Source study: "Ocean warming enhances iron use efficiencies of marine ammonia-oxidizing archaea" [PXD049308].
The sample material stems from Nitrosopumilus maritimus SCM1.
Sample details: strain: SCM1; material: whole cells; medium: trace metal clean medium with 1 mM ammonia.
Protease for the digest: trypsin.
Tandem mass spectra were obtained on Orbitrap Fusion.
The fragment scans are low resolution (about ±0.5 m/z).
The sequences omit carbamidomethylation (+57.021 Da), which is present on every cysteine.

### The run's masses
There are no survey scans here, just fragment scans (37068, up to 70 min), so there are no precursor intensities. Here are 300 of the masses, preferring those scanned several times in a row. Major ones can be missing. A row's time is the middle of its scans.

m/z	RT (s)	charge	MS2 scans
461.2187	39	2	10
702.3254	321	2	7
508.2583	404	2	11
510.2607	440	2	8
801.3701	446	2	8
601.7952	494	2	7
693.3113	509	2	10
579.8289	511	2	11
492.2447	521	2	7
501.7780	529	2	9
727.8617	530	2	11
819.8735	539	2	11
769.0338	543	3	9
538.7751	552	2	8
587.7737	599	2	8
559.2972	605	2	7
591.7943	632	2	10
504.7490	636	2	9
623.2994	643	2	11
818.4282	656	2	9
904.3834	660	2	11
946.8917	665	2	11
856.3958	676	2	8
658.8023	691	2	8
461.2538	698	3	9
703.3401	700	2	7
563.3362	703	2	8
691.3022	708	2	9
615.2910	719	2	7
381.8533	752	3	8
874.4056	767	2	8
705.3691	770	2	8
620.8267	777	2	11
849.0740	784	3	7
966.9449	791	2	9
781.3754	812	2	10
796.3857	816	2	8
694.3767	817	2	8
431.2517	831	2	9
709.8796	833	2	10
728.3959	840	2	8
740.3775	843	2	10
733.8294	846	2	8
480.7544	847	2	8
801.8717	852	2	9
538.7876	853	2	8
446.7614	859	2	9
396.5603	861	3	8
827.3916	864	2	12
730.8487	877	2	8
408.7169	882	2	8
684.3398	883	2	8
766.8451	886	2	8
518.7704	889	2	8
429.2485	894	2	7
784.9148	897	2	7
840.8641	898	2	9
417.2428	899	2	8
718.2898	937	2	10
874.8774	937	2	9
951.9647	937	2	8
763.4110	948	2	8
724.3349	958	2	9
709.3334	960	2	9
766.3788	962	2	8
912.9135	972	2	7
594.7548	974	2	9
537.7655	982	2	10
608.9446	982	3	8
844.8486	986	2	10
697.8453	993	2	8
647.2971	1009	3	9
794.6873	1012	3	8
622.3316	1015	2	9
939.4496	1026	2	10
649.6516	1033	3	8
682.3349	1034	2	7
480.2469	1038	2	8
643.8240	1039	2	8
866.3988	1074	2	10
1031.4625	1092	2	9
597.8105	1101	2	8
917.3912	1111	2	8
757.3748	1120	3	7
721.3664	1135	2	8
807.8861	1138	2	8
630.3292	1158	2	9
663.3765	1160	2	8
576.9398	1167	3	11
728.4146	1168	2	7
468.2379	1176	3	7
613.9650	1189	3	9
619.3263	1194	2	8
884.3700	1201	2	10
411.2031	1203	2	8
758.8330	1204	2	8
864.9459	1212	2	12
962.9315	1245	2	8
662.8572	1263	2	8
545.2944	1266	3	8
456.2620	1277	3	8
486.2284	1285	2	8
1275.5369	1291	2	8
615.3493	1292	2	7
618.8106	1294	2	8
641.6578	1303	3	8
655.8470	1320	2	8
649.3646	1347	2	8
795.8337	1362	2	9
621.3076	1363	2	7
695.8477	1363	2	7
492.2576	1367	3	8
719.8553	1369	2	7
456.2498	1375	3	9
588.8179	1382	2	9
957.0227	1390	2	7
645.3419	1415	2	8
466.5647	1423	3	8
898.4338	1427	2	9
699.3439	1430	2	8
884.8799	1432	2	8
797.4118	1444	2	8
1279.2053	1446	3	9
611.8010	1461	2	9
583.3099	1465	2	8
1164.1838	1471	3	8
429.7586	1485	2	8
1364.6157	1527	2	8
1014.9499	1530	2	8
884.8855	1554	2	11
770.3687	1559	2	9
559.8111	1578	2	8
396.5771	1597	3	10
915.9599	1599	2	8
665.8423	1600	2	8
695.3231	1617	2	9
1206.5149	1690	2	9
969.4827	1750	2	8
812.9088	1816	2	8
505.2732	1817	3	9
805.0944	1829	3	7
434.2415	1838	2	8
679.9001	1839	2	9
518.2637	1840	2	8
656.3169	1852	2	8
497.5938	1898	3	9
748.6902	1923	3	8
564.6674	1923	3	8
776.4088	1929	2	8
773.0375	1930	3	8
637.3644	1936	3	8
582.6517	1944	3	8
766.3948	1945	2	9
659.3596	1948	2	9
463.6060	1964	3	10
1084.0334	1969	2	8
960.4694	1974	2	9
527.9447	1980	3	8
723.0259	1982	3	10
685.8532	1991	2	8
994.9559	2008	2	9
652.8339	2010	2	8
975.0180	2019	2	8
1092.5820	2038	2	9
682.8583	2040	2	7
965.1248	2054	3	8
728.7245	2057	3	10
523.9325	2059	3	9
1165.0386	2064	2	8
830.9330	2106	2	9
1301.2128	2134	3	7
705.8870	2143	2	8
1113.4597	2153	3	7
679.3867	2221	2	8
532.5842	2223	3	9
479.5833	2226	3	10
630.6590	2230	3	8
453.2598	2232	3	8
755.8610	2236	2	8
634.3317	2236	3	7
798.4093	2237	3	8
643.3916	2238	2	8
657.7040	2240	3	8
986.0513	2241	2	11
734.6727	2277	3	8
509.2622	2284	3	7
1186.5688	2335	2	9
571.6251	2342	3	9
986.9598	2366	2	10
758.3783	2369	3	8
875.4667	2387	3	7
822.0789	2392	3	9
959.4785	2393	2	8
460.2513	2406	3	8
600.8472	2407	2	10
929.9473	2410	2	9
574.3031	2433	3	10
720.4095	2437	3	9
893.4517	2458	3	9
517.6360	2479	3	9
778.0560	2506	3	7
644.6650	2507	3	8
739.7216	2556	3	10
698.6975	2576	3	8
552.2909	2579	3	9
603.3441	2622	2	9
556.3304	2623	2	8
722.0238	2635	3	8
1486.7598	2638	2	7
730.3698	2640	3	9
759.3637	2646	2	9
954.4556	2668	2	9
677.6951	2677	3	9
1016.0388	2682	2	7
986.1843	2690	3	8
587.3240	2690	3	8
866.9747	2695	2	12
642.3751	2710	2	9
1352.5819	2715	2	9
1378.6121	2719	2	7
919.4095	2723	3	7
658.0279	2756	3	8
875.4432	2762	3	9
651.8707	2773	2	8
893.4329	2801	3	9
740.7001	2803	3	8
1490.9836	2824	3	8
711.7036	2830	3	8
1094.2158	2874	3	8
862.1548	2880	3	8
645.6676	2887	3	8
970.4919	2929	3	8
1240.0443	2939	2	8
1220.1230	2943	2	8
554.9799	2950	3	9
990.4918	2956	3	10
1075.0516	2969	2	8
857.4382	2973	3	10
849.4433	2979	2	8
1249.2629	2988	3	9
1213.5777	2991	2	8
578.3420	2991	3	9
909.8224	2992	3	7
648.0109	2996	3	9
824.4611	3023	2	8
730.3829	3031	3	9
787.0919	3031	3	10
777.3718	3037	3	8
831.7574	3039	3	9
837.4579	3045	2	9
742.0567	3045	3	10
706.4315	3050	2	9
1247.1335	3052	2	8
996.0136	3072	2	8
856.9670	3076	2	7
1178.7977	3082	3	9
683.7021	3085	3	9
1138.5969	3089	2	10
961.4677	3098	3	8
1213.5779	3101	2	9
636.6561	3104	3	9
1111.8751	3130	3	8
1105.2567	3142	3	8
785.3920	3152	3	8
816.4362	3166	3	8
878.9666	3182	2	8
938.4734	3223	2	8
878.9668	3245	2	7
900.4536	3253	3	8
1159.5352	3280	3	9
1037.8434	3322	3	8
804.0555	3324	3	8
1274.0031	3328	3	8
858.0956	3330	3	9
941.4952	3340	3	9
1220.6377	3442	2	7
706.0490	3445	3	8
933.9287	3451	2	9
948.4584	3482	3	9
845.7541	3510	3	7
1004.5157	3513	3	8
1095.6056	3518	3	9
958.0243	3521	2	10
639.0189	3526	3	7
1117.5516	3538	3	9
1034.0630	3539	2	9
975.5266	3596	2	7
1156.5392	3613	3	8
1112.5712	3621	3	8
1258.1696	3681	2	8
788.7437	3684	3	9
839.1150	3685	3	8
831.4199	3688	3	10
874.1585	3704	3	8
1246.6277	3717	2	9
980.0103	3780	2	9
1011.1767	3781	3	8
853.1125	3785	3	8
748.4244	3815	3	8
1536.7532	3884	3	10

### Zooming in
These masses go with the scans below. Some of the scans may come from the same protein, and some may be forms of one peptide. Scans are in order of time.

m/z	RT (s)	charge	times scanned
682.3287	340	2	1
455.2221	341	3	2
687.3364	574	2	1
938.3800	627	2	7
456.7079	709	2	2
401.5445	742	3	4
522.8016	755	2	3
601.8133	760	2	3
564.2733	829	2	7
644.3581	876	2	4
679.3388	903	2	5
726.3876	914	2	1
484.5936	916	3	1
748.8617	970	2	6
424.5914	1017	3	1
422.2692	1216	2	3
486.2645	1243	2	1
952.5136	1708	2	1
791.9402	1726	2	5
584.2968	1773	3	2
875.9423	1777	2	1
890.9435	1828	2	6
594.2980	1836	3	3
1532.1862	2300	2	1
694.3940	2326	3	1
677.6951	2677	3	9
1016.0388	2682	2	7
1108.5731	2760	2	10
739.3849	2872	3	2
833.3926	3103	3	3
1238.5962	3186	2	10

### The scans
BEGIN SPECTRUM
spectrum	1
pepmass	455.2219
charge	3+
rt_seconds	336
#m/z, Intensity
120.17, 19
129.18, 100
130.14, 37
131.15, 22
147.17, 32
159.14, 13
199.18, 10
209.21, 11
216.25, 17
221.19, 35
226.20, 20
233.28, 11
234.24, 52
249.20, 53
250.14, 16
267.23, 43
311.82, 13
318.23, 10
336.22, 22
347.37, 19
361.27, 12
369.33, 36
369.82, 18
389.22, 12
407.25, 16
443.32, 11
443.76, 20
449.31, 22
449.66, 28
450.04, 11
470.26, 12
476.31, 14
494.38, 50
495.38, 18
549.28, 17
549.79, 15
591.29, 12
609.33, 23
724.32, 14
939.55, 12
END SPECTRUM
Assignments:
129.18,y1-H2O
249.20,b2-H2O
234.24,y2
494.38,y4
267.23,b2
369.33,y6(2+)
147.17,y1
449.66,precursor-H2O(3+)
609.33,b11(2+) or b6-H2O
336.22,b3-H2O
347.37,y3
120.17,imm F
495.38,y4+i
549.28,y10(2+)
216.25,y2-H2O
407.25,b4-H2O
476.31,y4-H2O
724.32,b7-H2O
311.82,y5(2+)
470.26,y8(2+)
939.55,y8
Leading candidate: EHSASDDKFISK
Estimated confidence: confident, 99%
From: C2H2-type domain-containing protein (Nmar_1010, A9A3H4)

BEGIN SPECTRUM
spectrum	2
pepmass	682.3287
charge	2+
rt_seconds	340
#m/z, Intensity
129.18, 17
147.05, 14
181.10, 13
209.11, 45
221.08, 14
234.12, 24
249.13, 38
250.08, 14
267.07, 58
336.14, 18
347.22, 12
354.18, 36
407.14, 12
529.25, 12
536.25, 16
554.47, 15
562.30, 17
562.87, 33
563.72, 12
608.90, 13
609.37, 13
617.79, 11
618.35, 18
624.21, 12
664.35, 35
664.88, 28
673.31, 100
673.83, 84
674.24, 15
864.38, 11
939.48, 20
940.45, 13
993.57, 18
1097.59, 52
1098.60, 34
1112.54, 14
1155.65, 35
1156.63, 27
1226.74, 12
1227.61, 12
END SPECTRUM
Same neutral mass as scan 1, at another charge and at about the same time. The peaks in common include scan 1's b2, y1, y2, y3 and y8.
Assignments:
673.31,precursor-H2O(2+)
267.07,b2
1097.59,y10
249.13,b2-H2O
354.18,b3
1098.60,y10+i
234.12,y2
939.48,y8
993.57,y9-NH3
336.14,b3-H2O
129.18,y1-H2O
147.05,y1
1112.54,b10-H2O
940.45,y8+i
608.90,y11-H2O(2+)
407.14,b4-H2O
347.22,y3
617.79,y11(2+)
Leading candidate: EHSASDDKFISK
Estimated confidence: confident, 99%
From: C2H2-type domain-containing protein (Nmar_1010, A9A3H4)

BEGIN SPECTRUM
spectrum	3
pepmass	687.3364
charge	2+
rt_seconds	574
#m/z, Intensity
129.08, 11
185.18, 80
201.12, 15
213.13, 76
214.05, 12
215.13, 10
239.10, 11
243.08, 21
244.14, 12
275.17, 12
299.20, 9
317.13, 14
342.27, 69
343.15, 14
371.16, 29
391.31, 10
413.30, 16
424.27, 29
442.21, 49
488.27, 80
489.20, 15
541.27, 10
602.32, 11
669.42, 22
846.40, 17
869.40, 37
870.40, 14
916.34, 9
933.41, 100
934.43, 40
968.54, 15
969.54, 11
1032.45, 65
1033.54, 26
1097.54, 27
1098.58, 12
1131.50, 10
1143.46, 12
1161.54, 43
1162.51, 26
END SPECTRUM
Assignments:
933.41,y8
185.18,a2
488.27,y4
213.13,b2
342.27,b3
1032.45,y9
1161.54,y10
934.43,y8+i
869.40,b8-NH3
1033.54,y9+i
1162.51,y10+i
846.40,y7
413.30,a4
489.20,y4+i
870.40,b8-NH3+i
1143.46,y10-H2O
129.08,y1-H2O
602.32,y5
391.31,y3
916.34,y8-NH3
Leading candidate: VLEVSDENPPM(+15.99)K
Estimated confidence: confident, 99%
From: Uncharacterized protein (Nmar_0836, A9A5M1)

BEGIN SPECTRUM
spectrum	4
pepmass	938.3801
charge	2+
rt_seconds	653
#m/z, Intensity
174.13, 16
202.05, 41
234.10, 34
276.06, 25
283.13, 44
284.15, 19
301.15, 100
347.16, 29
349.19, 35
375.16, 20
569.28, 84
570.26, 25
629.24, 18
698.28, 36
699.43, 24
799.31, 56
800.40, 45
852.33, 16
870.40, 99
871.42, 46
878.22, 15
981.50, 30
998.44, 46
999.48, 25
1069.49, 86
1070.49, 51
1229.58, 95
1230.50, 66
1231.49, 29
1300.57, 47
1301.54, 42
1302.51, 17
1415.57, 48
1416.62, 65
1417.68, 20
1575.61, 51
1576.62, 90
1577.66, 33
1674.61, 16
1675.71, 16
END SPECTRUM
Assignments:
301.15,b3
870.40,y8
1229.58,y11
1069.49,y10
569.28,y5
1230.50,y11+i
799.31,y7
1575.61,y14
1070.49,y10+i
1415.57,y13
1300.57,y12
871.42,y8+i
998.44,y9
283.13,b3-H2O
1301.54,y12+i
202.05,b2
698.28,y6
349.19,y3
234.10,y2
981.50,y9-NH3
570.26,y5+i
999.48,y9+i
629.24,b6-H2O
852.33,y8-H2O
174.13,a2
1674.61,y15
1675.71,y15+i
878.22,b8
Leading candidate: NSVCDACAQATEGYDSK
Estimated confidence: confident, 99%
From: Iron-containing alcohol dehydrogenase (Nmar_1110, A9A4M8)

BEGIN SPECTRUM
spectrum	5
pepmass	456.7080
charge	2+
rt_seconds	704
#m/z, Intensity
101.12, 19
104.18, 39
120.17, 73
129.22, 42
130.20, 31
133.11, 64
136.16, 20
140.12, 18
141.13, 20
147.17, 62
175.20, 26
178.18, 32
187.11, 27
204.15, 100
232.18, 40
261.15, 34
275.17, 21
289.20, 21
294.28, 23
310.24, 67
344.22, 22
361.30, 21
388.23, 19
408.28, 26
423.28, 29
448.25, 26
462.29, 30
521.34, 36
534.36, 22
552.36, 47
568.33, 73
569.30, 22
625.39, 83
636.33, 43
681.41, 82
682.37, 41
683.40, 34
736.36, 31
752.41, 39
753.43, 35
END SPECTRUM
Assignments:
204.15,a2
681.41,y5
120.17,imm F
568.33,y4
133.11,a1
147.17,y1
129.22,y1-H2O
682.37,y5+i
232.18,b2
752.41,y6
408.28,y3
294.28,y2
569.30,y4+i
Leading candidate: CALCNFK
Estimated confidence: confident, 99%
From: C2H2-type domain-containing protein (Nmar_1010, A9A3H4)

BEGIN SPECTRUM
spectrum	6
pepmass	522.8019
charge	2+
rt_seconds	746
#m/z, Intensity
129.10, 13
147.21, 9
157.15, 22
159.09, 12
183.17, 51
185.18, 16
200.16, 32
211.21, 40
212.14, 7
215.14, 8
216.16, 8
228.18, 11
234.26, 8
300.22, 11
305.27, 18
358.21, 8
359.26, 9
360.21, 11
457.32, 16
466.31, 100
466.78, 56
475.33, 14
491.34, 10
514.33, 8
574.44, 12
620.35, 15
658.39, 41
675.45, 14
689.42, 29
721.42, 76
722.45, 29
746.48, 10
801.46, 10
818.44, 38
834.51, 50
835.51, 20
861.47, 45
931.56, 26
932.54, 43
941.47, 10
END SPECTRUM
Assignments:
466.31,y9(2+)
721.42,y7
183.17,a2
834.51,y8
211.21,b2
931.56,y9
835.51,y8+i
305.27,y3
457.32,y9-H2O(2+)
620.35,y6
129.10,y1-H2O
491.34,y5
147.21,y1
216.16,y2-H2O
234.26,y2
Leading candidate: LPITESVASK
Estimated confidence: confident, 99%
From: Glutamine--scyllo-inositol transaminase (Nmar_0132, A9A1R1)

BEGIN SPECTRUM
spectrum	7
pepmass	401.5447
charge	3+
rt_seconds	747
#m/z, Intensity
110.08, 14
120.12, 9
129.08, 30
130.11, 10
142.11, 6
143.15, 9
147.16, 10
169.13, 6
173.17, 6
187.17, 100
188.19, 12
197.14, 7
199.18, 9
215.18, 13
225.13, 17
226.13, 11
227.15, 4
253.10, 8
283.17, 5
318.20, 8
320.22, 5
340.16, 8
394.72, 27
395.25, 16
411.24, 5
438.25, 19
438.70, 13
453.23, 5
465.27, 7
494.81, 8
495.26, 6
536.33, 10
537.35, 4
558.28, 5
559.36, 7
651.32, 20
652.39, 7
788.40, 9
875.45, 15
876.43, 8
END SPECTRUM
Assignments:
187.17,a2
129.08,y1-H2O
394.72,y7(2+)
651.32,y6
438.25,y8(2+)
875.45,y8
110.08,imm H
215.18,b2
147.16,y1
536.33,y5
120.12,imm F
788.40,y7
318.20,y3
876.43,y8+i
494.81,y9(2+)
652.39,y6+i
465.27,y4
197.14,b2-H2O
537.35,y5+i
Leading candidate: TLISHDAFGNK
Estimated confidence: confident, 99%
From: Uncharacterized protein (Nmar_0836, A9A5M1)

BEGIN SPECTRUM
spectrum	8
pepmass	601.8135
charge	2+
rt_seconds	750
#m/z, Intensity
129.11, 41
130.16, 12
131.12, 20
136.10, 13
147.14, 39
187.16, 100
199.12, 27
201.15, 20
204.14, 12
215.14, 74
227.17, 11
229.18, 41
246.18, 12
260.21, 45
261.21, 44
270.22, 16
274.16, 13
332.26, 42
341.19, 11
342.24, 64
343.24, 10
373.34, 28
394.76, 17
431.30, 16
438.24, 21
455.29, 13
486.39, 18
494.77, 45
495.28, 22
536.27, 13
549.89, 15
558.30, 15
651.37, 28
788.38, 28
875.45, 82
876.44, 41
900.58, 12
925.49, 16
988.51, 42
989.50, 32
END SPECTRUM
The same neutral mass as scan 7, in a different charge state and at about the same time. The peaks in common include that scan's y1, y5, y6, y7, y7(2+), y8, y8(2+) and y9(2+).
Assignments:
187.16,a2
875.45,y8
215.14,b2
494.77,y9(2+)
261.21,y2
988.51,y9
129.11,y1-H2O
876.44,y8+i
147.14,y1
989.50,y9+i
651.37,y6
788.38,y7
438.24,y8(2+)
394.76,y7(2+)
536.27,y5
Leading candidate: TLISHDAFGNK
Estimated confidence: confident, 99%
From: Uncharacterized protein (Nmar_0836, A9A5M1)

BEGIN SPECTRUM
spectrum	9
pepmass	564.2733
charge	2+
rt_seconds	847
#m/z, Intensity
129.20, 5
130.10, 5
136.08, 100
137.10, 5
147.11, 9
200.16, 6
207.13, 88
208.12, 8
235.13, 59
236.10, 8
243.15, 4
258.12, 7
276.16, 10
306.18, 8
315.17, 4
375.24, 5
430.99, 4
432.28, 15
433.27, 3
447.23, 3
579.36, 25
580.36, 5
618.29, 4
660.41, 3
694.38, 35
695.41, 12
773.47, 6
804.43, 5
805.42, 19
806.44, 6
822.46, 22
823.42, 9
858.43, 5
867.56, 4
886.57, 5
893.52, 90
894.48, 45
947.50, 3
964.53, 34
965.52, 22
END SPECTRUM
Assignments:
893.52,y8
207.13,a2
235.13,b2
894.48,y8+i
694.38,y6
964.53,y9
579.36,y5
822.46,y7
965.52,y9+i
805.42,y7-NH3
432.28,y4
695.41,y6+i
276.16,y2
823.42,y7+i
147.11,y1
306.18,b3
258.12,y2-H2O
806.44,y7-NH3+i
129.20,y1-H2O
804.43,y7-H2O
580.36,y5+i
375.24,y3
947.50,y9-NH3
433.27,y4+i
447.23,y8(2+)
Leading candidate: YAAQDFGVEK
Estimated confidence: confident, 99%
From: Iron-containing alcohol dehydrogenase (Nmar_1110, A9A4M8)

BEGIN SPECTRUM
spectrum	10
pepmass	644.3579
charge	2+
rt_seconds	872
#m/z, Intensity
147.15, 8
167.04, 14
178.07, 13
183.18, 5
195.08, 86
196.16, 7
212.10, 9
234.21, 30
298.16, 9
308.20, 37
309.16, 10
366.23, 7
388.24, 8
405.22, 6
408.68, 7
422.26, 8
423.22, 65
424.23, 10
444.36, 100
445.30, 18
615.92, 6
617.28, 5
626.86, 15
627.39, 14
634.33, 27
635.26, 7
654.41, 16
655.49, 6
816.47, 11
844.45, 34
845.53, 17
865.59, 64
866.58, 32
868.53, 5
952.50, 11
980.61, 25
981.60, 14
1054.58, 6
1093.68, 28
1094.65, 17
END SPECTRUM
Assignments:
444.36,y4
195.08,b2
423.22,b4
865.59,y8
308.20,b3
844.45,b8
866.58,y8+i
234.21,y2
1093.68,y10
634.33,b6
980.61,y9
445.30,y4+i
845.53,b8+i
1094.65,y10+i
654.41,y6
981.60,y9+i
167.04,a2
178.07,b2-NH3
816.47,a8
424.23,b4+i
147.15,y1
366.23,b7(2+)
635.26,b6+i
405.22,b4-H2O
655.49,y6+i
615.92,y11(2+)
1054.58,b10
617.28,b6-NH3
Leading candidate: GHLDPNPIPISK
Estimated confidence: confident, 99%
From: Iron-containing alcohol dehydrogenase (Nmar_1110, A9A4M8)

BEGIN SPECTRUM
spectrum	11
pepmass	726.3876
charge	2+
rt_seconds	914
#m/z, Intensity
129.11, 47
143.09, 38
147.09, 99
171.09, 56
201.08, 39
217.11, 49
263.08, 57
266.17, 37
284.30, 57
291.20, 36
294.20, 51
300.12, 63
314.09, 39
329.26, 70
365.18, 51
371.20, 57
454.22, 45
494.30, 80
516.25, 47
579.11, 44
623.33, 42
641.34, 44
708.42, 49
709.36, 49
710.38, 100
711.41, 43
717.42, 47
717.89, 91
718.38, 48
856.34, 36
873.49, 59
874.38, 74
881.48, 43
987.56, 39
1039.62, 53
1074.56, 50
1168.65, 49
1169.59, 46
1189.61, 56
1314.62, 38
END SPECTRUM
Assignments:
147.09,y1
494.30,y4
300.12,b3
284.30,y2
171.09,b2
1039.62,y9
708.42,b7
1168.65,b11
129.11,y1-H2O
717.42,precursor-H2O(2+)
641.34,y11(2+)
881.48,y7
143.09,a2
266.17,y2-H2O
Leading candidate: GIEIGTHYSPIHK
Estimated confidence: confident, 99%
From: Glutamine--scyllo-inositol transaminase (Nmar_0132, A9A1R1)

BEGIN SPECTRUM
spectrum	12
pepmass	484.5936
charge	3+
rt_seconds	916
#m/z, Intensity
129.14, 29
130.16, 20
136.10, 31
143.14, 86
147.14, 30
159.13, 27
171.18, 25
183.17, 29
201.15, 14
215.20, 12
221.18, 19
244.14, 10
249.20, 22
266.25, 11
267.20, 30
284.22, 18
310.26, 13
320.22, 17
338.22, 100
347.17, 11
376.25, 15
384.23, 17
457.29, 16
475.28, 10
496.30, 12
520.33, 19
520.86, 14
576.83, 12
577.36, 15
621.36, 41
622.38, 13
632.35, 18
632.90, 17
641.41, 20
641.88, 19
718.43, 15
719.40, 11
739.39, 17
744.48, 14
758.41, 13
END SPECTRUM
Same neutral mass as scan 11, in a different charge state and at about the same time. Shared peaks include scan 11's b2, y1, y2 and y11(2+).
Assignments:
143.14,a2
136.10,imm Y
267.20,y2-NH3
147.14,y1
129.14,y1-H2O
171.18,b2
641.41,y11(2+)
520.33,y9(2+)
284.22,y2
744.48,y6
576.83,y10(2+)
266.25,y2-H2O
Leading candidate: GIEIGTHYSPIHK
Estimated confidence: confident, 99%
From: Glutamine--scyllo-inositol transaminase (Nmar_0132, A9A1R1)

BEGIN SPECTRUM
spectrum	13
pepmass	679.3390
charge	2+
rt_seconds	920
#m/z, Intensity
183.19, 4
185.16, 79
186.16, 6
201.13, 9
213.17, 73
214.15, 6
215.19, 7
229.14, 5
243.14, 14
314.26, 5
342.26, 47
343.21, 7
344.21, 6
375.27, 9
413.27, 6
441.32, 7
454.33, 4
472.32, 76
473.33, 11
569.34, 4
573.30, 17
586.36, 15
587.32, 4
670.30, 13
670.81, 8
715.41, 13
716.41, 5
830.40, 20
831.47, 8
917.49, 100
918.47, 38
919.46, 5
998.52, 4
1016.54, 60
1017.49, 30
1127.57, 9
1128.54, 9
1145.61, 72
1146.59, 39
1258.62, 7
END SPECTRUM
Relative to scan 3, the neutral mass is about 15.99 Da lighter. The peaks in common include scan 3's b2 and b3. Moved by the same mass: scan 3's y3 to 375.27, y4 to 472.32, y5 to 586.36, y7 to 830.40, y8 to 917.49.
Assignments:
917.49,y8
185.16,a2
472.32,y4
213.17,b2
1145.61,y10
1016.54,y9
342.26,b3
1146.59,y10+i
918.47,y8+i
1017.49,y9+i
830.40,y7
573.30,y10(2+)
586.36,y5
670.30,precursor-H2O(2+)
715.41,y6
473.33,y4+i
1128.54,y10-NH3
1127.57,y10-H2O
375.27,y3
831.47,y7+i
441.32,b4
1258.62,y11
413.27,a4
716.41,y6+i
314.26,a3
454.33,y4-H2O
587.32,y5+i
998.52,y9-H2O
569.34,y5-NH3
Leading candidate: VLEVSDENPPMK
Estimated confidence: confident, 99%
From: Uncharacterized protein (Nmar_0836, A9A5M1)

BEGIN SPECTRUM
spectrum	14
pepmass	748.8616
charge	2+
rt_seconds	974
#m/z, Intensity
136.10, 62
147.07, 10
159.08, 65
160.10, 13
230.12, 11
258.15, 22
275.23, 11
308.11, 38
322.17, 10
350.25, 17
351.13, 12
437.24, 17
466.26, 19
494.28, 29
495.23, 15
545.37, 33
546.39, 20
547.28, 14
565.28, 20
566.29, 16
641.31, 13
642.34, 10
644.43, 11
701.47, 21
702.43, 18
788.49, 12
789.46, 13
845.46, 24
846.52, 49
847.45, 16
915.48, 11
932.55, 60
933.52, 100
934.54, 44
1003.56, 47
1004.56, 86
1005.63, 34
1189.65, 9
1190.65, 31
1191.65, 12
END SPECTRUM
Assignments:
159.08,imm W
136.10,imm Y
932.55,y10
1003.56,y11
308.11,b3
545.37,y5
494.28,b4
845.46,y9
258.15,y2-NH3
701.47,y7
565.28,b5
466.26,a4
788.49,y8
644.43,y6
275.23,y2
915.48,y10-NH3
147.07,y1
1189.65,y12
Leading candidate: SGYWASGSGVGNVQK
Estimated confidence: confident, 99%
From: Glutamine--scyllo-inositol transaminase (Nmar_0132, A9A1R1)

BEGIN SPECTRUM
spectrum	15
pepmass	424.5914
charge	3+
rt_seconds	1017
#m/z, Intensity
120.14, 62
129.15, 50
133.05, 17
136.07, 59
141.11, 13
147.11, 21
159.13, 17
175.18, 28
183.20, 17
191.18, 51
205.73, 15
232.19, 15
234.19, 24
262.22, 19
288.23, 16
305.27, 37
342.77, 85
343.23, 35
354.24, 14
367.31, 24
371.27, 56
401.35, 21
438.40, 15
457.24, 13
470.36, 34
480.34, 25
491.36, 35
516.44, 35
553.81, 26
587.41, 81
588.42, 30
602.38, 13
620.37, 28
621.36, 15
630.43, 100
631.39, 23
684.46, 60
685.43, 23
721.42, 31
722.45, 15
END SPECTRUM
Compared with scan 6, this peptide measures about 227.16 Da heavier. Shared peaks include scan 6's y1, y2, y3, y5, y6 and y7. Moved by the same mass: scan 6's b2 to 438.40 (b4 here).
Assignments:
129.15,y1-H2O
305.27,y3
491.36,y5
721.42,y7
620.37,y6
234.19,y2
147.11,y1
288.23,y3-NH3
621.36,y6+i
722.45,y7+i
438.40,b4
602.38,y6-H2O
457.24,y9-H2O(2+)
Leading candidate: VKLPITESVASK
Estimated confidence: fairly confident, 90%
From: Glutamine--scyllo-inositol transaminase (Nmar_0132, A9A1R1)

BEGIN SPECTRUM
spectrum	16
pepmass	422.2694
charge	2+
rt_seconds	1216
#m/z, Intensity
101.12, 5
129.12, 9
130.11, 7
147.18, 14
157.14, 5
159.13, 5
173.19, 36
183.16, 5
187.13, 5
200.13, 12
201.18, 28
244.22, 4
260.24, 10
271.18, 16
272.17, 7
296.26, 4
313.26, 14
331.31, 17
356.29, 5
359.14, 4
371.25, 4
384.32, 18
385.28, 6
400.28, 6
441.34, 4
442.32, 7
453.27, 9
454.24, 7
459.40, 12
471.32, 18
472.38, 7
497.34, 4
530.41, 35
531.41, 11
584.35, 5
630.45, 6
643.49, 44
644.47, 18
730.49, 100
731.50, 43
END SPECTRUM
Assignments:
730.49,y7
643.49,y6
731.50,y7+i
173.19,a2
530.41,y5
201.18,b2
644.47,y6+i
331.31,y3
313.26,y3-H2O
147.18,y1
459.40,y4
531.41,y5+i
260.24,y2
129.12,y1-H2O
442.32,y4-NH3
385.28,b4
584.35,b6
183.16,b2-H2O
441.34,y4-H2O
296.26,b3-H2O
Leading candidate: ISLAQAIK
Estimated confidence: confident, 99%
From: DoxX family protein (Nmar_0693, A9A4A0)

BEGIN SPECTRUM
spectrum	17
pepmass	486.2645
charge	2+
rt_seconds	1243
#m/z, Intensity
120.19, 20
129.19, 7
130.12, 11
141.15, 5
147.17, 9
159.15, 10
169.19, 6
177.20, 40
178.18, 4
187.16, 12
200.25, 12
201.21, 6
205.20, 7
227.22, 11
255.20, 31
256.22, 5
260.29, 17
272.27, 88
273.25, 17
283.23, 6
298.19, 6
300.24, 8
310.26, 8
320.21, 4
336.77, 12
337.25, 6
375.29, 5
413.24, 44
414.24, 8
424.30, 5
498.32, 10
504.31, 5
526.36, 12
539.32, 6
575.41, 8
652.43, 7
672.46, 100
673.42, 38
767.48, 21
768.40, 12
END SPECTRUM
Assignments:
672.46,y6
272.27,a2
673.42,y6+i
767.48,y7-H2O
260.29,y2
336.77,y6(2+)
768.40,y7-H2O+i
130.12,y1-NH3
147.17,y1
300.24,b2
575.41,y5
129.19,y1-H2O
283.23,b2-NH3
375.29,y3
504.31,y4
Leading candidate: WIPAEDIK
Estimated confidence: confident, 99%
From: Uncharacterized protein (Nmar_0836, A9A5M1)

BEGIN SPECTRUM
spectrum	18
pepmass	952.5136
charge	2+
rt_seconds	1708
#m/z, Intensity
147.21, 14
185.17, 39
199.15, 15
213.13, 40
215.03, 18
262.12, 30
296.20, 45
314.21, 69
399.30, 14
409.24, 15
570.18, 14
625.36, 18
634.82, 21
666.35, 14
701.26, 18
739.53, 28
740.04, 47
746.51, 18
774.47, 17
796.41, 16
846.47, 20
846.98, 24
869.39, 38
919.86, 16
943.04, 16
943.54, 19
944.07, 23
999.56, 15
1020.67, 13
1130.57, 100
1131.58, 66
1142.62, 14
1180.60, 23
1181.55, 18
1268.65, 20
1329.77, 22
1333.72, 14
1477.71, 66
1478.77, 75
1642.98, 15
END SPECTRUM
Assignments:
1130.57,y10
1478.77,y13+i
314.21,b3
1131.58,y10+i
1477.71,y13
296.20,b3-H2O
213.13,b2
185.17,a2
262.12,y2
739.53,y13(2+)
846.47,y15(2+)
943.54,precursor-H2O(2+)
701.26,y6-H2O
625.36,y11-H2O(2+)
746.51,a7
774.47,b7
1642.98,b15
409.24,b4-H2O
147.21,y1
399.30,a4
Leading candidate: IVTLPIHPNLSENDVDK
Estimated confidence: fairly confident, 90%
From: Glutamine--scyllo-inositol transaminase (Nmar_0132, A9A1R1)

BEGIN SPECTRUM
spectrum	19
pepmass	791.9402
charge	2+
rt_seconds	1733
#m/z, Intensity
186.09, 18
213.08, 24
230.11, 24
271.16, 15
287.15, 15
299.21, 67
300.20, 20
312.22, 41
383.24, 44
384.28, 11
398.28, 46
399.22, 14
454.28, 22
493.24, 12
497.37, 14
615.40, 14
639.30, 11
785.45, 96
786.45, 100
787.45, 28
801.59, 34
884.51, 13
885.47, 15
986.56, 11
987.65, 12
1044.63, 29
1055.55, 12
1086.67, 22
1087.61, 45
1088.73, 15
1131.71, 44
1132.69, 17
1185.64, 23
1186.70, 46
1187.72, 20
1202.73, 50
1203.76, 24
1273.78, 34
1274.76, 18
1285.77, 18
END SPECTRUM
Assignments:
785.45,y7
299.21,b3
398.28,b4
1185.64,y11
1086.67,y10
186.09,b2
271.16,a3
497.37,b5
399.22,b4+i
884.51,y8
493.24,y9(2+)
Leading candidate: NALVVTTVPPELSDK
Estimated confidence: confident, 99%
From: Iron-containing alcohol dehydrogenase (Nmar_1110, A9A4M8)

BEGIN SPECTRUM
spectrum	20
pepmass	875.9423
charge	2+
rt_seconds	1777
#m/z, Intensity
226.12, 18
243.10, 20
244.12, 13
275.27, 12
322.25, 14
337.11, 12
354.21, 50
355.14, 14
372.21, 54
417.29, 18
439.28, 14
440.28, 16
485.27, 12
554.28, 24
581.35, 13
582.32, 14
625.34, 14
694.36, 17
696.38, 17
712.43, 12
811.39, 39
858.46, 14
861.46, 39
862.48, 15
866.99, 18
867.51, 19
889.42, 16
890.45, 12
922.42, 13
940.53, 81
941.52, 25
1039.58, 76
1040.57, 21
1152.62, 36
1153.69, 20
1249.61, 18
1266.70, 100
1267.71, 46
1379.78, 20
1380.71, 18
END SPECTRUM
Assignments:
1266.70,y13
940.53,y10
1039.58,y11
372.21,b3
354.21,b3-H2O
1267.71,y13+i
811.39,y9 or b7
1152.62,y12
941.52,y10+i
554.28,y6
1040.57,y11+i
1379.78,y14
1153.69,y12+i
417.29,y5
866.99,precursor-H2O(2+)
1249.61,y13-NH3
226.12,b2-H2O
1380.71,y14+i
696.38,y8
694.36,b6-H2O
625.34,y7
582.32,b5-NH3
581.35,b5-H2O
922.42,b8-H2O or y10-H2O
244.12,b2
712.43,b6
275.27,y3
485.27,b4
Leading candidate: ENQINLVEDAAHAAGAK
Estimated confidence: confident, 99%
From: Glutamine--scyllo-inositol transaminase (Nmar_0132, A9A1R1)

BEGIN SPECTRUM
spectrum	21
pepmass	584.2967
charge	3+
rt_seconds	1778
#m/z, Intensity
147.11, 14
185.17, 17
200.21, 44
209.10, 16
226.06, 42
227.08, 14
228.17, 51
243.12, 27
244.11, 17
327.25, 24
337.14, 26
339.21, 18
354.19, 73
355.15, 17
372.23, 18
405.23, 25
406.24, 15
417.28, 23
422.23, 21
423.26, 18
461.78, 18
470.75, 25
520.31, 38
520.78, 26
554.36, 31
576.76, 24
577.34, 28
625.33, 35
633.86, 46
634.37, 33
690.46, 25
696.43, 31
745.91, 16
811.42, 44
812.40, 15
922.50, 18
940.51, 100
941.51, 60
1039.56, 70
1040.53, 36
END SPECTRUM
Same neutral mass as scan 20, in a different charge state and at about the same time. Recurring here: that scan's b3, y5, y6, y7, y8 and y11.
Assignments:
940.51,y10 or b8
354.19,b3-H2O
1039.56,y11
633.86,y13(2+)
200.21,y2-H2O
520.31,y11(2+)
1040.53,y11+i
625.33,y7
696.43,y8
554.36,y6
243.12,b4(2+)
470.75,y10(2+) or b8(2+)
690.46,y14(2+)
576.76,y12(2+)
417.28,y5
461.78,b8-H2O(2+) or y10-H2O(2+)
922.50,b8-H2O or y10-H2O
372.23,b3
209.10,y5(2+)
147.11,y1
Leading candidate: ENQINLVEDAAHAAGAK
Estimated confidence: confident, 99%
From: Glutamine--scyllo-inositol transaminase (Nmar_0132, A9A1R1)

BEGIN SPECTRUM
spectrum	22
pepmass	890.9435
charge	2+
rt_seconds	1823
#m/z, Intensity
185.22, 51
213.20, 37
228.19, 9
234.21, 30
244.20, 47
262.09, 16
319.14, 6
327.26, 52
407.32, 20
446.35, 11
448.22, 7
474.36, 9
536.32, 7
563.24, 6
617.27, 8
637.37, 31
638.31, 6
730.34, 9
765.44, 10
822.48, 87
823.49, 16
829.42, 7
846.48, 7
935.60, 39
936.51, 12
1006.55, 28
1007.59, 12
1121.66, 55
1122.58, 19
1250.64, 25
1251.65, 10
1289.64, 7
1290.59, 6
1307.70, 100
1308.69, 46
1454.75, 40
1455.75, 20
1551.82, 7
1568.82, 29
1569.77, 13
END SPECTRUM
Assignments:
1307.70,y12
822.48,y7
1121.66,y10
327.26,b3
185.22,a2
244.20,y2
1308.69,y12+i
1454.75,y13
935.60,y8
213.20,b2
637.37,y5
1568.82,y14
1006.55,y9
1250.64,y11
1455.75,y13+i
407.32,y3
1122.58,y10+i
823.49,y7+i
1569.77,y14+i
1007.59,y9+i
936.51,y8+i
446.35,a4
765.44,y6
1251.65,y11+i
474.36,b4
846.48,b8
829.42,b8-NH3
536.32,y4
1551.82,y14-NH3
1289.64,y12-H2O
638.31,y5+i
Leading candidate: VINFGEDALGQTEYPK
Estimated confidence: confident, 99%
From: Iron-containing alcohol dehydrogenase (Nmar_1110, A9A4M8)

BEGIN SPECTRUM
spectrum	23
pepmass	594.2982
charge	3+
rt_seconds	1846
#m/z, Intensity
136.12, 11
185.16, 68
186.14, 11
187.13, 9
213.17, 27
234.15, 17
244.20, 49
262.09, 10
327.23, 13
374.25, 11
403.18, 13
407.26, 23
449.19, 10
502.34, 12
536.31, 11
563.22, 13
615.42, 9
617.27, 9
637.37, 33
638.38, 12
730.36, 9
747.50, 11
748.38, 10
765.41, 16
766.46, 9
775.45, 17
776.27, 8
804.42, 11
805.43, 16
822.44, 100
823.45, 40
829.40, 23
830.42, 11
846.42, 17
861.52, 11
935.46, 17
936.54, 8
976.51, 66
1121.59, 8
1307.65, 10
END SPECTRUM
Same neutral mass as scan 22, in a different charge state and at about the same time. Recurring here: scan 22's y3, y4, y5, y6, y7, y8, y10 and y12.
Assignments:
822.44,y7
185.16,a2
244.20,y2
823.45,y7+i
637.37,y5
213.17,b2
829.40,b8-NH3
407.26,y3
935.46,y8
846.42,b8
775.45,b7
765.41,y6
805.43,y7-NH3
327.23,b3
638.38,y5+i
804.42,y7-H2O
536.31,y4
136.12,imm Y
830.42,b8-NH3+i
1307.65,y12
766.46,y6+i
1121.59,y10
776.27,b7+i
936.54,y8+i
Leading candidate: VINFGEDALGQTEYPK
Estimated confidence: confident, 99%
From: Iron-containing alcohol dehydrogenase (Nmar_1110, A9A4M8)

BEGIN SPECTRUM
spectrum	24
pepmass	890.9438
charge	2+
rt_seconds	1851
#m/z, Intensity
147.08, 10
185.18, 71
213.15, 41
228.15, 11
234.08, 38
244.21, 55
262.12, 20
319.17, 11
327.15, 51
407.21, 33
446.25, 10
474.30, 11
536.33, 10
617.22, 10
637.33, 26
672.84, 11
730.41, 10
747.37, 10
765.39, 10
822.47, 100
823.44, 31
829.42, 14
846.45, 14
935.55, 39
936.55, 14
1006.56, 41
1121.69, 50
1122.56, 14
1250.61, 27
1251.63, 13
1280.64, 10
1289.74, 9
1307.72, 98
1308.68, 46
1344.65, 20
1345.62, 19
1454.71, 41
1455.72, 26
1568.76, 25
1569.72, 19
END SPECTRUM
The same neutral mass as scan 23, in a different charge state and at about the same time. Shared peaks include scan 23's y3, y4, y5, y6, y7, y8, y10 and y12.
Assignments:
822.47,y7
1307.72,y12
185.18,a2
244.21,y2
327.15,b3
1121.69,y10
1308.68,y12+i
1006.56,y9
213.15,b2
1454.71,y13
935.55,y8
407.21,y3
823.44,y7+i
1250.61,y11
637.33,y5
1455.72,y13+i
1568.76,y14
1569.72,y14+i
846.45,b8
1122.56,y10+i
936.55,y8+i
829.42,b8-NH3
1251.63,y11+i
474.30,b4
747.37,a7 or y6-H2O
765.39,y6
446.25,a4
536.33,y4
147.08,y1
Leading candidate: VINFGEDALGQTEYPK
Estimated confidence: confident, 99%
From: Iron-containing alcohol dehydrogenase (Nmar_1110, A9A4M8)

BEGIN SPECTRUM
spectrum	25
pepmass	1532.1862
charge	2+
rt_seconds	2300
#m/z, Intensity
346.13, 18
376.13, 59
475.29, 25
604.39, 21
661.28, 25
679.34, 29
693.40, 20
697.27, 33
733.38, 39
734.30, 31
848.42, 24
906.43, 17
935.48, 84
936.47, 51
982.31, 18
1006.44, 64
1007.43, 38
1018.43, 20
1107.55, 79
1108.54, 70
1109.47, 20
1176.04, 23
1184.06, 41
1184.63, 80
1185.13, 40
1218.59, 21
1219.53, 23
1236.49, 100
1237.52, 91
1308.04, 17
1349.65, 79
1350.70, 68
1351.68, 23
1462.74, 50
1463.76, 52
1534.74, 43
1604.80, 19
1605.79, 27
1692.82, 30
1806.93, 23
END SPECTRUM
Assignments:
1236.49,y11
1237.52,y11+i
935.48,y8
1107.55,y10
1349.65,y12
1108.54,y10+i
1350.70,y12+i
1006.44,y9
376.13,y3
1463.76,y13+i
936.47,y8+i
1462.74,y13
1184.06,y22(2+)
733.38,y6
1007.43,y9+i
697.27,b6
679.34,b6-H2O
475.29,y4
848.42,y7
1219.53,y11-NH3
604.39,y5
1218.59,y11-H2O
1604.80,y15
982.31,b9
Leading candidate: TSYDETPSTEFNSAALLETASDEEVNSR
Estimated confidence: confident, 99%
From: Uncharacterized protein (Nmar_0836, A9A5M1)

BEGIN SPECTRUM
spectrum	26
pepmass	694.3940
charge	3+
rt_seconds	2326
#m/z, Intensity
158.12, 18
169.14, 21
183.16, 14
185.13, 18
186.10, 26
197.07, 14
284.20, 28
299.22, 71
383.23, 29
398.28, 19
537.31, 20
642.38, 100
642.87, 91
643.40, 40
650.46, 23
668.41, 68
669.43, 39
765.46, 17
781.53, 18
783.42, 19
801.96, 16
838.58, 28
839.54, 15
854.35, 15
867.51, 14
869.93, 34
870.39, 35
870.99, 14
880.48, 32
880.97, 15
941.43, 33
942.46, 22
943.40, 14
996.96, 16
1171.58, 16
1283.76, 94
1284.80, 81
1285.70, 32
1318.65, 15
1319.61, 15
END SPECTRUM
Compared with scan 19, the neutral mass is about 498.29 Da heavier. The peaks in common include that scan's b2, b3 and b4. Shifted by that mass: scan 19's y7 to 1283.76 (y11 here).
Assignments:
642.38,y11(2+)
1283.76,y11
1284.80,y11+i
299.22,b3
186.10,b2
169.14,b2-NH3
398.28,b4
783.42,b15(2+)
781.53,b8-NH3
158.12,a2
Leading candidate: NALVVTTVPPELSDKWLAK
Estimated confidence: fairly confident, 90%
From: Iron-containing alcohol dehydrogenase (Nmar_1110, A9A4M8)

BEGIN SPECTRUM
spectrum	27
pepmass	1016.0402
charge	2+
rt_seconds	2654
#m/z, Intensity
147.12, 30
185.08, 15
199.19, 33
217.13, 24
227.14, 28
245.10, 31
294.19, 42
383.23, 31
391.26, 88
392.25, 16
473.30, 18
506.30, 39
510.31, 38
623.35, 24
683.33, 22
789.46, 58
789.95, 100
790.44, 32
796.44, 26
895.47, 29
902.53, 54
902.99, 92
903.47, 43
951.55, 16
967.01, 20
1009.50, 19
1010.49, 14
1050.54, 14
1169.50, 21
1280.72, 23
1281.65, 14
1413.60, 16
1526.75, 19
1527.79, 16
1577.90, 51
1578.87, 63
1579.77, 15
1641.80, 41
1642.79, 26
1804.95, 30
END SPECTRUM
Assignments:
789.46,y14(2+)
902.53,y16(2+)
1577.90,y14
294.19,y2
510.31,y4
147.12,y1
623.35,y5
1280.72,y11
951.55,y8
1050.54,y9
1281.65,y11+i
Leading candidate: VKPEPSIDDVNTLISEFK
Estimated confidence: confident, 99%
From: Iron-containing alcohol dehydrogenase (Nmar_1110, A9A4M8)

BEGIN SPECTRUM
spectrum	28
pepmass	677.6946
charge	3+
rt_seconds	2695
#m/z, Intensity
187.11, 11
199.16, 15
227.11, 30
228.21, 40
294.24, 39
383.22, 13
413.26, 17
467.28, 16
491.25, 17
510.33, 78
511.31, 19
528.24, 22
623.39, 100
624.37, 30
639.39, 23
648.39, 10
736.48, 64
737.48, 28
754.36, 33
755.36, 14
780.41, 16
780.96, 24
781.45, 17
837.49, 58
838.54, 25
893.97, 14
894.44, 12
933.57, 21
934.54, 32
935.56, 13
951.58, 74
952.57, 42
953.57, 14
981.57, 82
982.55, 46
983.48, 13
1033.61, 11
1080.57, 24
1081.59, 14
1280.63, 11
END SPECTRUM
Same neutral mass as scan 27, in a different charge state. Shared peaks include that scan's y2, y4, y5, y8 and y11.
Assignments:
623.39,y5
981.57,b9
510.33,y4
951.58,y8
736.48,y6
837.49,y7
982.55,b9+i
952.57,y8+i
228.21,b2
294.24,y2
624.37,y5+i
737.48,y6+i
1080.57,b10
933.57,y8-H2O
511.31,y4+i
491.25,b9(2+)
780.41,y14-H2O(2+)
1081.59,b10+i
1280.63,y11
1033.61,y9-NH3
648.39,b12(2+)
Leading candidate: VKPEPSIDDVNTLISEFK
Estimated confidence: confident, 99%
From: Iron-containing alcohol dehydrogenase (Nmar_1110, A9A4M8)

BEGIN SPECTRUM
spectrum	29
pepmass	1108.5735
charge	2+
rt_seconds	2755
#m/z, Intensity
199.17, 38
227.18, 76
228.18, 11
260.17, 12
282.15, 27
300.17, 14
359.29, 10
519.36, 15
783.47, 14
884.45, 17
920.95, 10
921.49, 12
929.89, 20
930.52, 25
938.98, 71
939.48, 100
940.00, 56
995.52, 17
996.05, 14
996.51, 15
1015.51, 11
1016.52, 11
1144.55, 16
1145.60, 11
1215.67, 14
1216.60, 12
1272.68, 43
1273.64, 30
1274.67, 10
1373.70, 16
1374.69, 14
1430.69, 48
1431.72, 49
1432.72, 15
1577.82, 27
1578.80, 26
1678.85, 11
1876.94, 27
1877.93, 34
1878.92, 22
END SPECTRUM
Assignments:
227.18,b2
938.98,y17(2+)
1431.72,y13+i
1430.69,y13
1272.68,y11
199.17,a2
1877.93,y17+i
1273.64,y11+i
1577.82,y14
1876.94,y17
1578.80,y14+i
995.52,y18(2+)
884.45,y7
1144.55,y9
1373.70,y12
519.36,y4
1215.67,y10
1374.69,y12+i
783.47,y6
1216.60,y10+i
260.17,y2
1678.85,y15
1145.60,y9+i
1015.51,y8
359.29,y3
Leading candidate: ILIPTTFGTGAEMTTYCVLK
Estimated confidence: confident, 99%
From: Iron-containing alcohol dehydrogenase (Nmar_1110, A9A4M8)

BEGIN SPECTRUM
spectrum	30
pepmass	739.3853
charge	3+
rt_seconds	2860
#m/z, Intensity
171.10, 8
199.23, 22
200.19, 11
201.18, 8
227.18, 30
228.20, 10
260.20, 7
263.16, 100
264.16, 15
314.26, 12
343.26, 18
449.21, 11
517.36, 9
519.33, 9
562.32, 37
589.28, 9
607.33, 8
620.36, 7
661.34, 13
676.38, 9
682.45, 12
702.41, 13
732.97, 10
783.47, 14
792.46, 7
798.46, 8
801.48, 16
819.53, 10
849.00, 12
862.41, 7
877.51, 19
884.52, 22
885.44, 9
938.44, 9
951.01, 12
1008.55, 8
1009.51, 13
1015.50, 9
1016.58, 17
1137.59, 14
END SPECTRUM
Same neutral mass as scan 29, in a different charge state, but 2 min later. Recurring here: that scan's b2, y4, y6, y7 and y8.
Assignments:
227.18,b2
199.23,a2
884.52,y7
783.47,y6
682.45,y5
1015.50,y8
519.33,y4
885.44,y7+i
Leading candidate: ILIPTTFGTGAEMTTYCVLK
Estimated confidence: fairly confident, 90%
From: Iron-containing alcohol dehydrogenase (Nmar_1110, A9A4M8)

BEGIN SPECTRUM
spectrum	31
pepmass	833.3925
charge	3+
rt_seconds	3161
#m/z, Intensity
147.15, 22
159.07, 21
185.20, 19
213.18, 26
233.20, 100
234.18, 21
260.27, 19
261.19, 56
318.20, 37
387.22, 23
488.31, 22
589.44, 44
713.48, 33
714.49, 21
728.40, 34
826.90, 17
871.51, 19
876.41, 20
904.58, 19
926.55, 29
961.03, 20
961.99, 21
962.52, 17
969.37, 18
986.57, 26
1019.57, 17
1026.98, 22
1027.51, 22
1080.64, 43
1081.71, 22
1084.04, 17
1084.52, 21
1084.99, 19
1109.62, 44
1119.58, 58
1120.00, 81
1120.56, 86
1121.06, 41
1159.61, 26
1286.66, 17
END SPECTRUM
Assignments:
233.20,a2
1119.58,y20(2+)
261.19,b2
713.48,y6
986.57,y9
147.15,y1
961.03,y17(2+)
871.51,y8
260.27,y2
1084.04,y19(2+)
Leading candidate: FLADMAVVDSYFMDGTPEQVIK and a sodium ion in place of a proton (+21.982 Da), position not fixed by the fragments
Estimated confidence: tentative, 40%
From: Iron-containing alcohol dehydrogenase (Nmar_1110, A9A4M8), if the peptide is right

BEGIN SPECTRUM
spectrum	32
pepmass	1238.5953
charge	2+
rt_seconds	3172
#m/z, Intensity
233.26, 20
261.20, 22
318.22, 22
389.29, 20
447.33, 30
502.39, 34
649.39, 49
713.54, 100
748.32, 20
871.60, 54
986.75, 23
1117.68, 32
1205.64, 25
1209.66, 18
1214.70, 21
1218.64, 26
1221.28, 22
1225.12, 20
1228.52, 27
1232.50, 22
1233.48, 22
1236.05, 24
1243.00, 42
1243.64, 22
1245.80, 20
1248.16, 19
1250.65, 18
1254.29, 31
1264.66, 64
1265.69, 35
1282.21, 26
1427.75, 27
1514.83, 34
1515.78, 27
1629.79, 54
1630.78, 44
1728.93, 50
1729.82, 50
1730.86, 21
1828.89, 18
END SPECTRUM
Assignments:
713.54,y6
1264.66,y11
871.60,y8
1629.79,y14
1728.93,y15
1729.82,y15+i
649.39,b6
1630.78,y14+i
1265.69,y11+i
1514.83,y13
1117.68,y10
447.33,b4
1427.75,y12
1515.78,y13+i
986.75,y9
261.20,b2
233.26,a2
748.32,b7
Leading candidate: FLADMAVVDSYFMDGTPEQVIK
Estimated confidence: confident, 99%
From: Iron-containing alcohol dehydrogenase (Nmar_1110, A9A4M8)

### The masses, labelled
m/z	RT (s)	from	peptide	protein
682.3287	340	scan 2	EHSASDDKFISK	C2H2-type domain-containing protein (A9A3H4)
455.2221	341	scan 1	EHSASDDKFISK	C2H2-type domain-containing protein (A9A3H4)
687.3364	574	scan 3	VLEVSDENPPM(+15.99)K	Uncharacterized protein (A9A5M1)
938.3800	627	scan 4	NSVCDACAQATEGYDSK	Iron-containing alcohol dehydrogenase (A9A4M8)
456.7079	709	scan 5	CALCNFK	C2H2-type domain-containing protein (A9A3H4)
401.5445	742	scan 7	TLISHDAFGNK	Uncharacterized protein (A9A5M1)
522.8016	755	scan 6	LPITESVASK	Glutamine--scyllo-inositol transaminase (A9A1R1)
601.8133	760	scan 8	TLISHDAFGNK	Uncharacterized protein (A9A5M1)
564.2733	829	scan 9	YAAQDFGVEK	Iron-containing alcohol dehydrogenase (A9A4M8)
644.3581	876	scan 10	GHLDPNPIPISK	Iron-containing alcohol dehydrogenase (A9A4M8)
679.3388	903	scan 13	VLEVSDENPPMK	Uncharacterized protein (A9A5M1)
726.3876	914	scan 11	GIEIGTHYSPIHK	Glutamine--scyllo-inositol transaminase (A9A1R1)
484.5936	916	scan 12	GIEIGTHYSPIHK	Glutamine--scyllo-inositol transaminase (A9A1R1)
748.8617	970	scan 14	SGYWASGSGVGNVQK	Glutamine--scyllo-inositol transaminase (A9A1R1)
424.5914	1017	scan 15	VKLPITESVASK	Glutamine--scyllo-inositol transaminase (A9A1R1)
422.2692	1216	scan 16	ISLAQAIK	DoxX family protein (A9A4A0)
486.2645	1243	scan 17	WIPAEDIK	Uncharacterized protein (A9A5M1)
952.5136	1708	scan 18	IVTLPIHPNLSENDVDK	Glutamine--scyllo-inositol transaminase (A9A1R1)
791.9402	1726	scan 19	NALVVTTVPPELSDK	Iron-containing alcohol dehydrogenase (A9A4M8)
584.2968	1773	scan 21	ENQINLVEDAAHAAGAK	Glutamine--scyllo-inositol transaminase (A9A1R1)
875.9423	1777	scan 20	ENQINLVEDAAHAAGAK	Glutamine--scyllo-inositol transaminase (A9A1R1)
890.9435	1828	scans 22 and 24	VINFGEDALGQTEYPK	Iron-containing alcohol dehydrogenase (A9A4M8)
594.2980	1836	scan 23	VINFGEDALGQTEYPK	Iron-containing alcohol dehydrogenase (A9A4M8)
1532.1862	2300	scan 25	TSYDETPSTEFNSAALLETASDEEVNSR	Uncharacterized protein (A9A5M1)
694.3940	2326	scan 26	NALVVTTVPPELSDKWLAK	Iron-containing alcohol dehydrogenase (A9A4M8)
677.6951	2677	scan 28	VKPEPSIDDVNTLISEFK	Iron-containing alcohol dehydrogenase (A9A4M8)
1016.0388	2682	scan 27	VKPEPSIDDVNTLISEFK	Iron-containing alcohol dehydrogenase (A9A4M8)
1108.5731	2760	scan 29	ILIPTTFGTGAEMTTYCVLK	Iron-containing alcohol dehydrogenase (A9A4M8)
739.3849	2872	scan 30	ILIPTTFGTGAEMTTYCVLK	Iron-containing alcohol dehydrogenase (A9A4M8)
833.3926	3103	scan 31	FLADMAVVDSYFMDGTPEQVIK with a sodium ion in place of a proton (+21.982 Da); the site is not settled (only a guess)	Iron-containing alcohol dehydrogenase (A9A4M8), if the peptide is right
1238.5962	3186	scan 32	FLADMAVVDSYFMDGTPEQVIK	Iron-containing alcohol dehydrogenase (A9A4M8)

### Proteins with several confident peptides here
- Scans 1, 2 and 5: 2 peptides of C2H2-type domain-containing protein (Nmar_1010, A9A3H4). These scans cover residues 95-101 and 115-126 of its 126 residues.
- Scans 3, 7, 8, 13, 17 and 25: 4 peptides of Uncharacterized protein (Nmar_0836, A9A5M1). These scans cover residues 122-149, 160-170, 176-187 and 237-244 of its 268 residues.
- Scans 4, 9, 10, 19, 22, 23, 24, 26, 27, 28, 29, 30 and 32: 9 peptides of Iron-containing alcohol dehydrogenase (Nmar_1110, A9A4M8). These scans cover residues 9-43, 55-72, 93-122, 135-173 and 288-299 of its 314 residues. Scan 31 may belong here too.
- Scans 6, 11, 12, 14, 15, 18, 20 and 21: 6 peptides of Glutamine--scyllo-inositol transaminase (Nmar_0132, A9A1R1). These scans cover residues 26-40, 148-164, 304-316 and 324-352 of its 362 residues.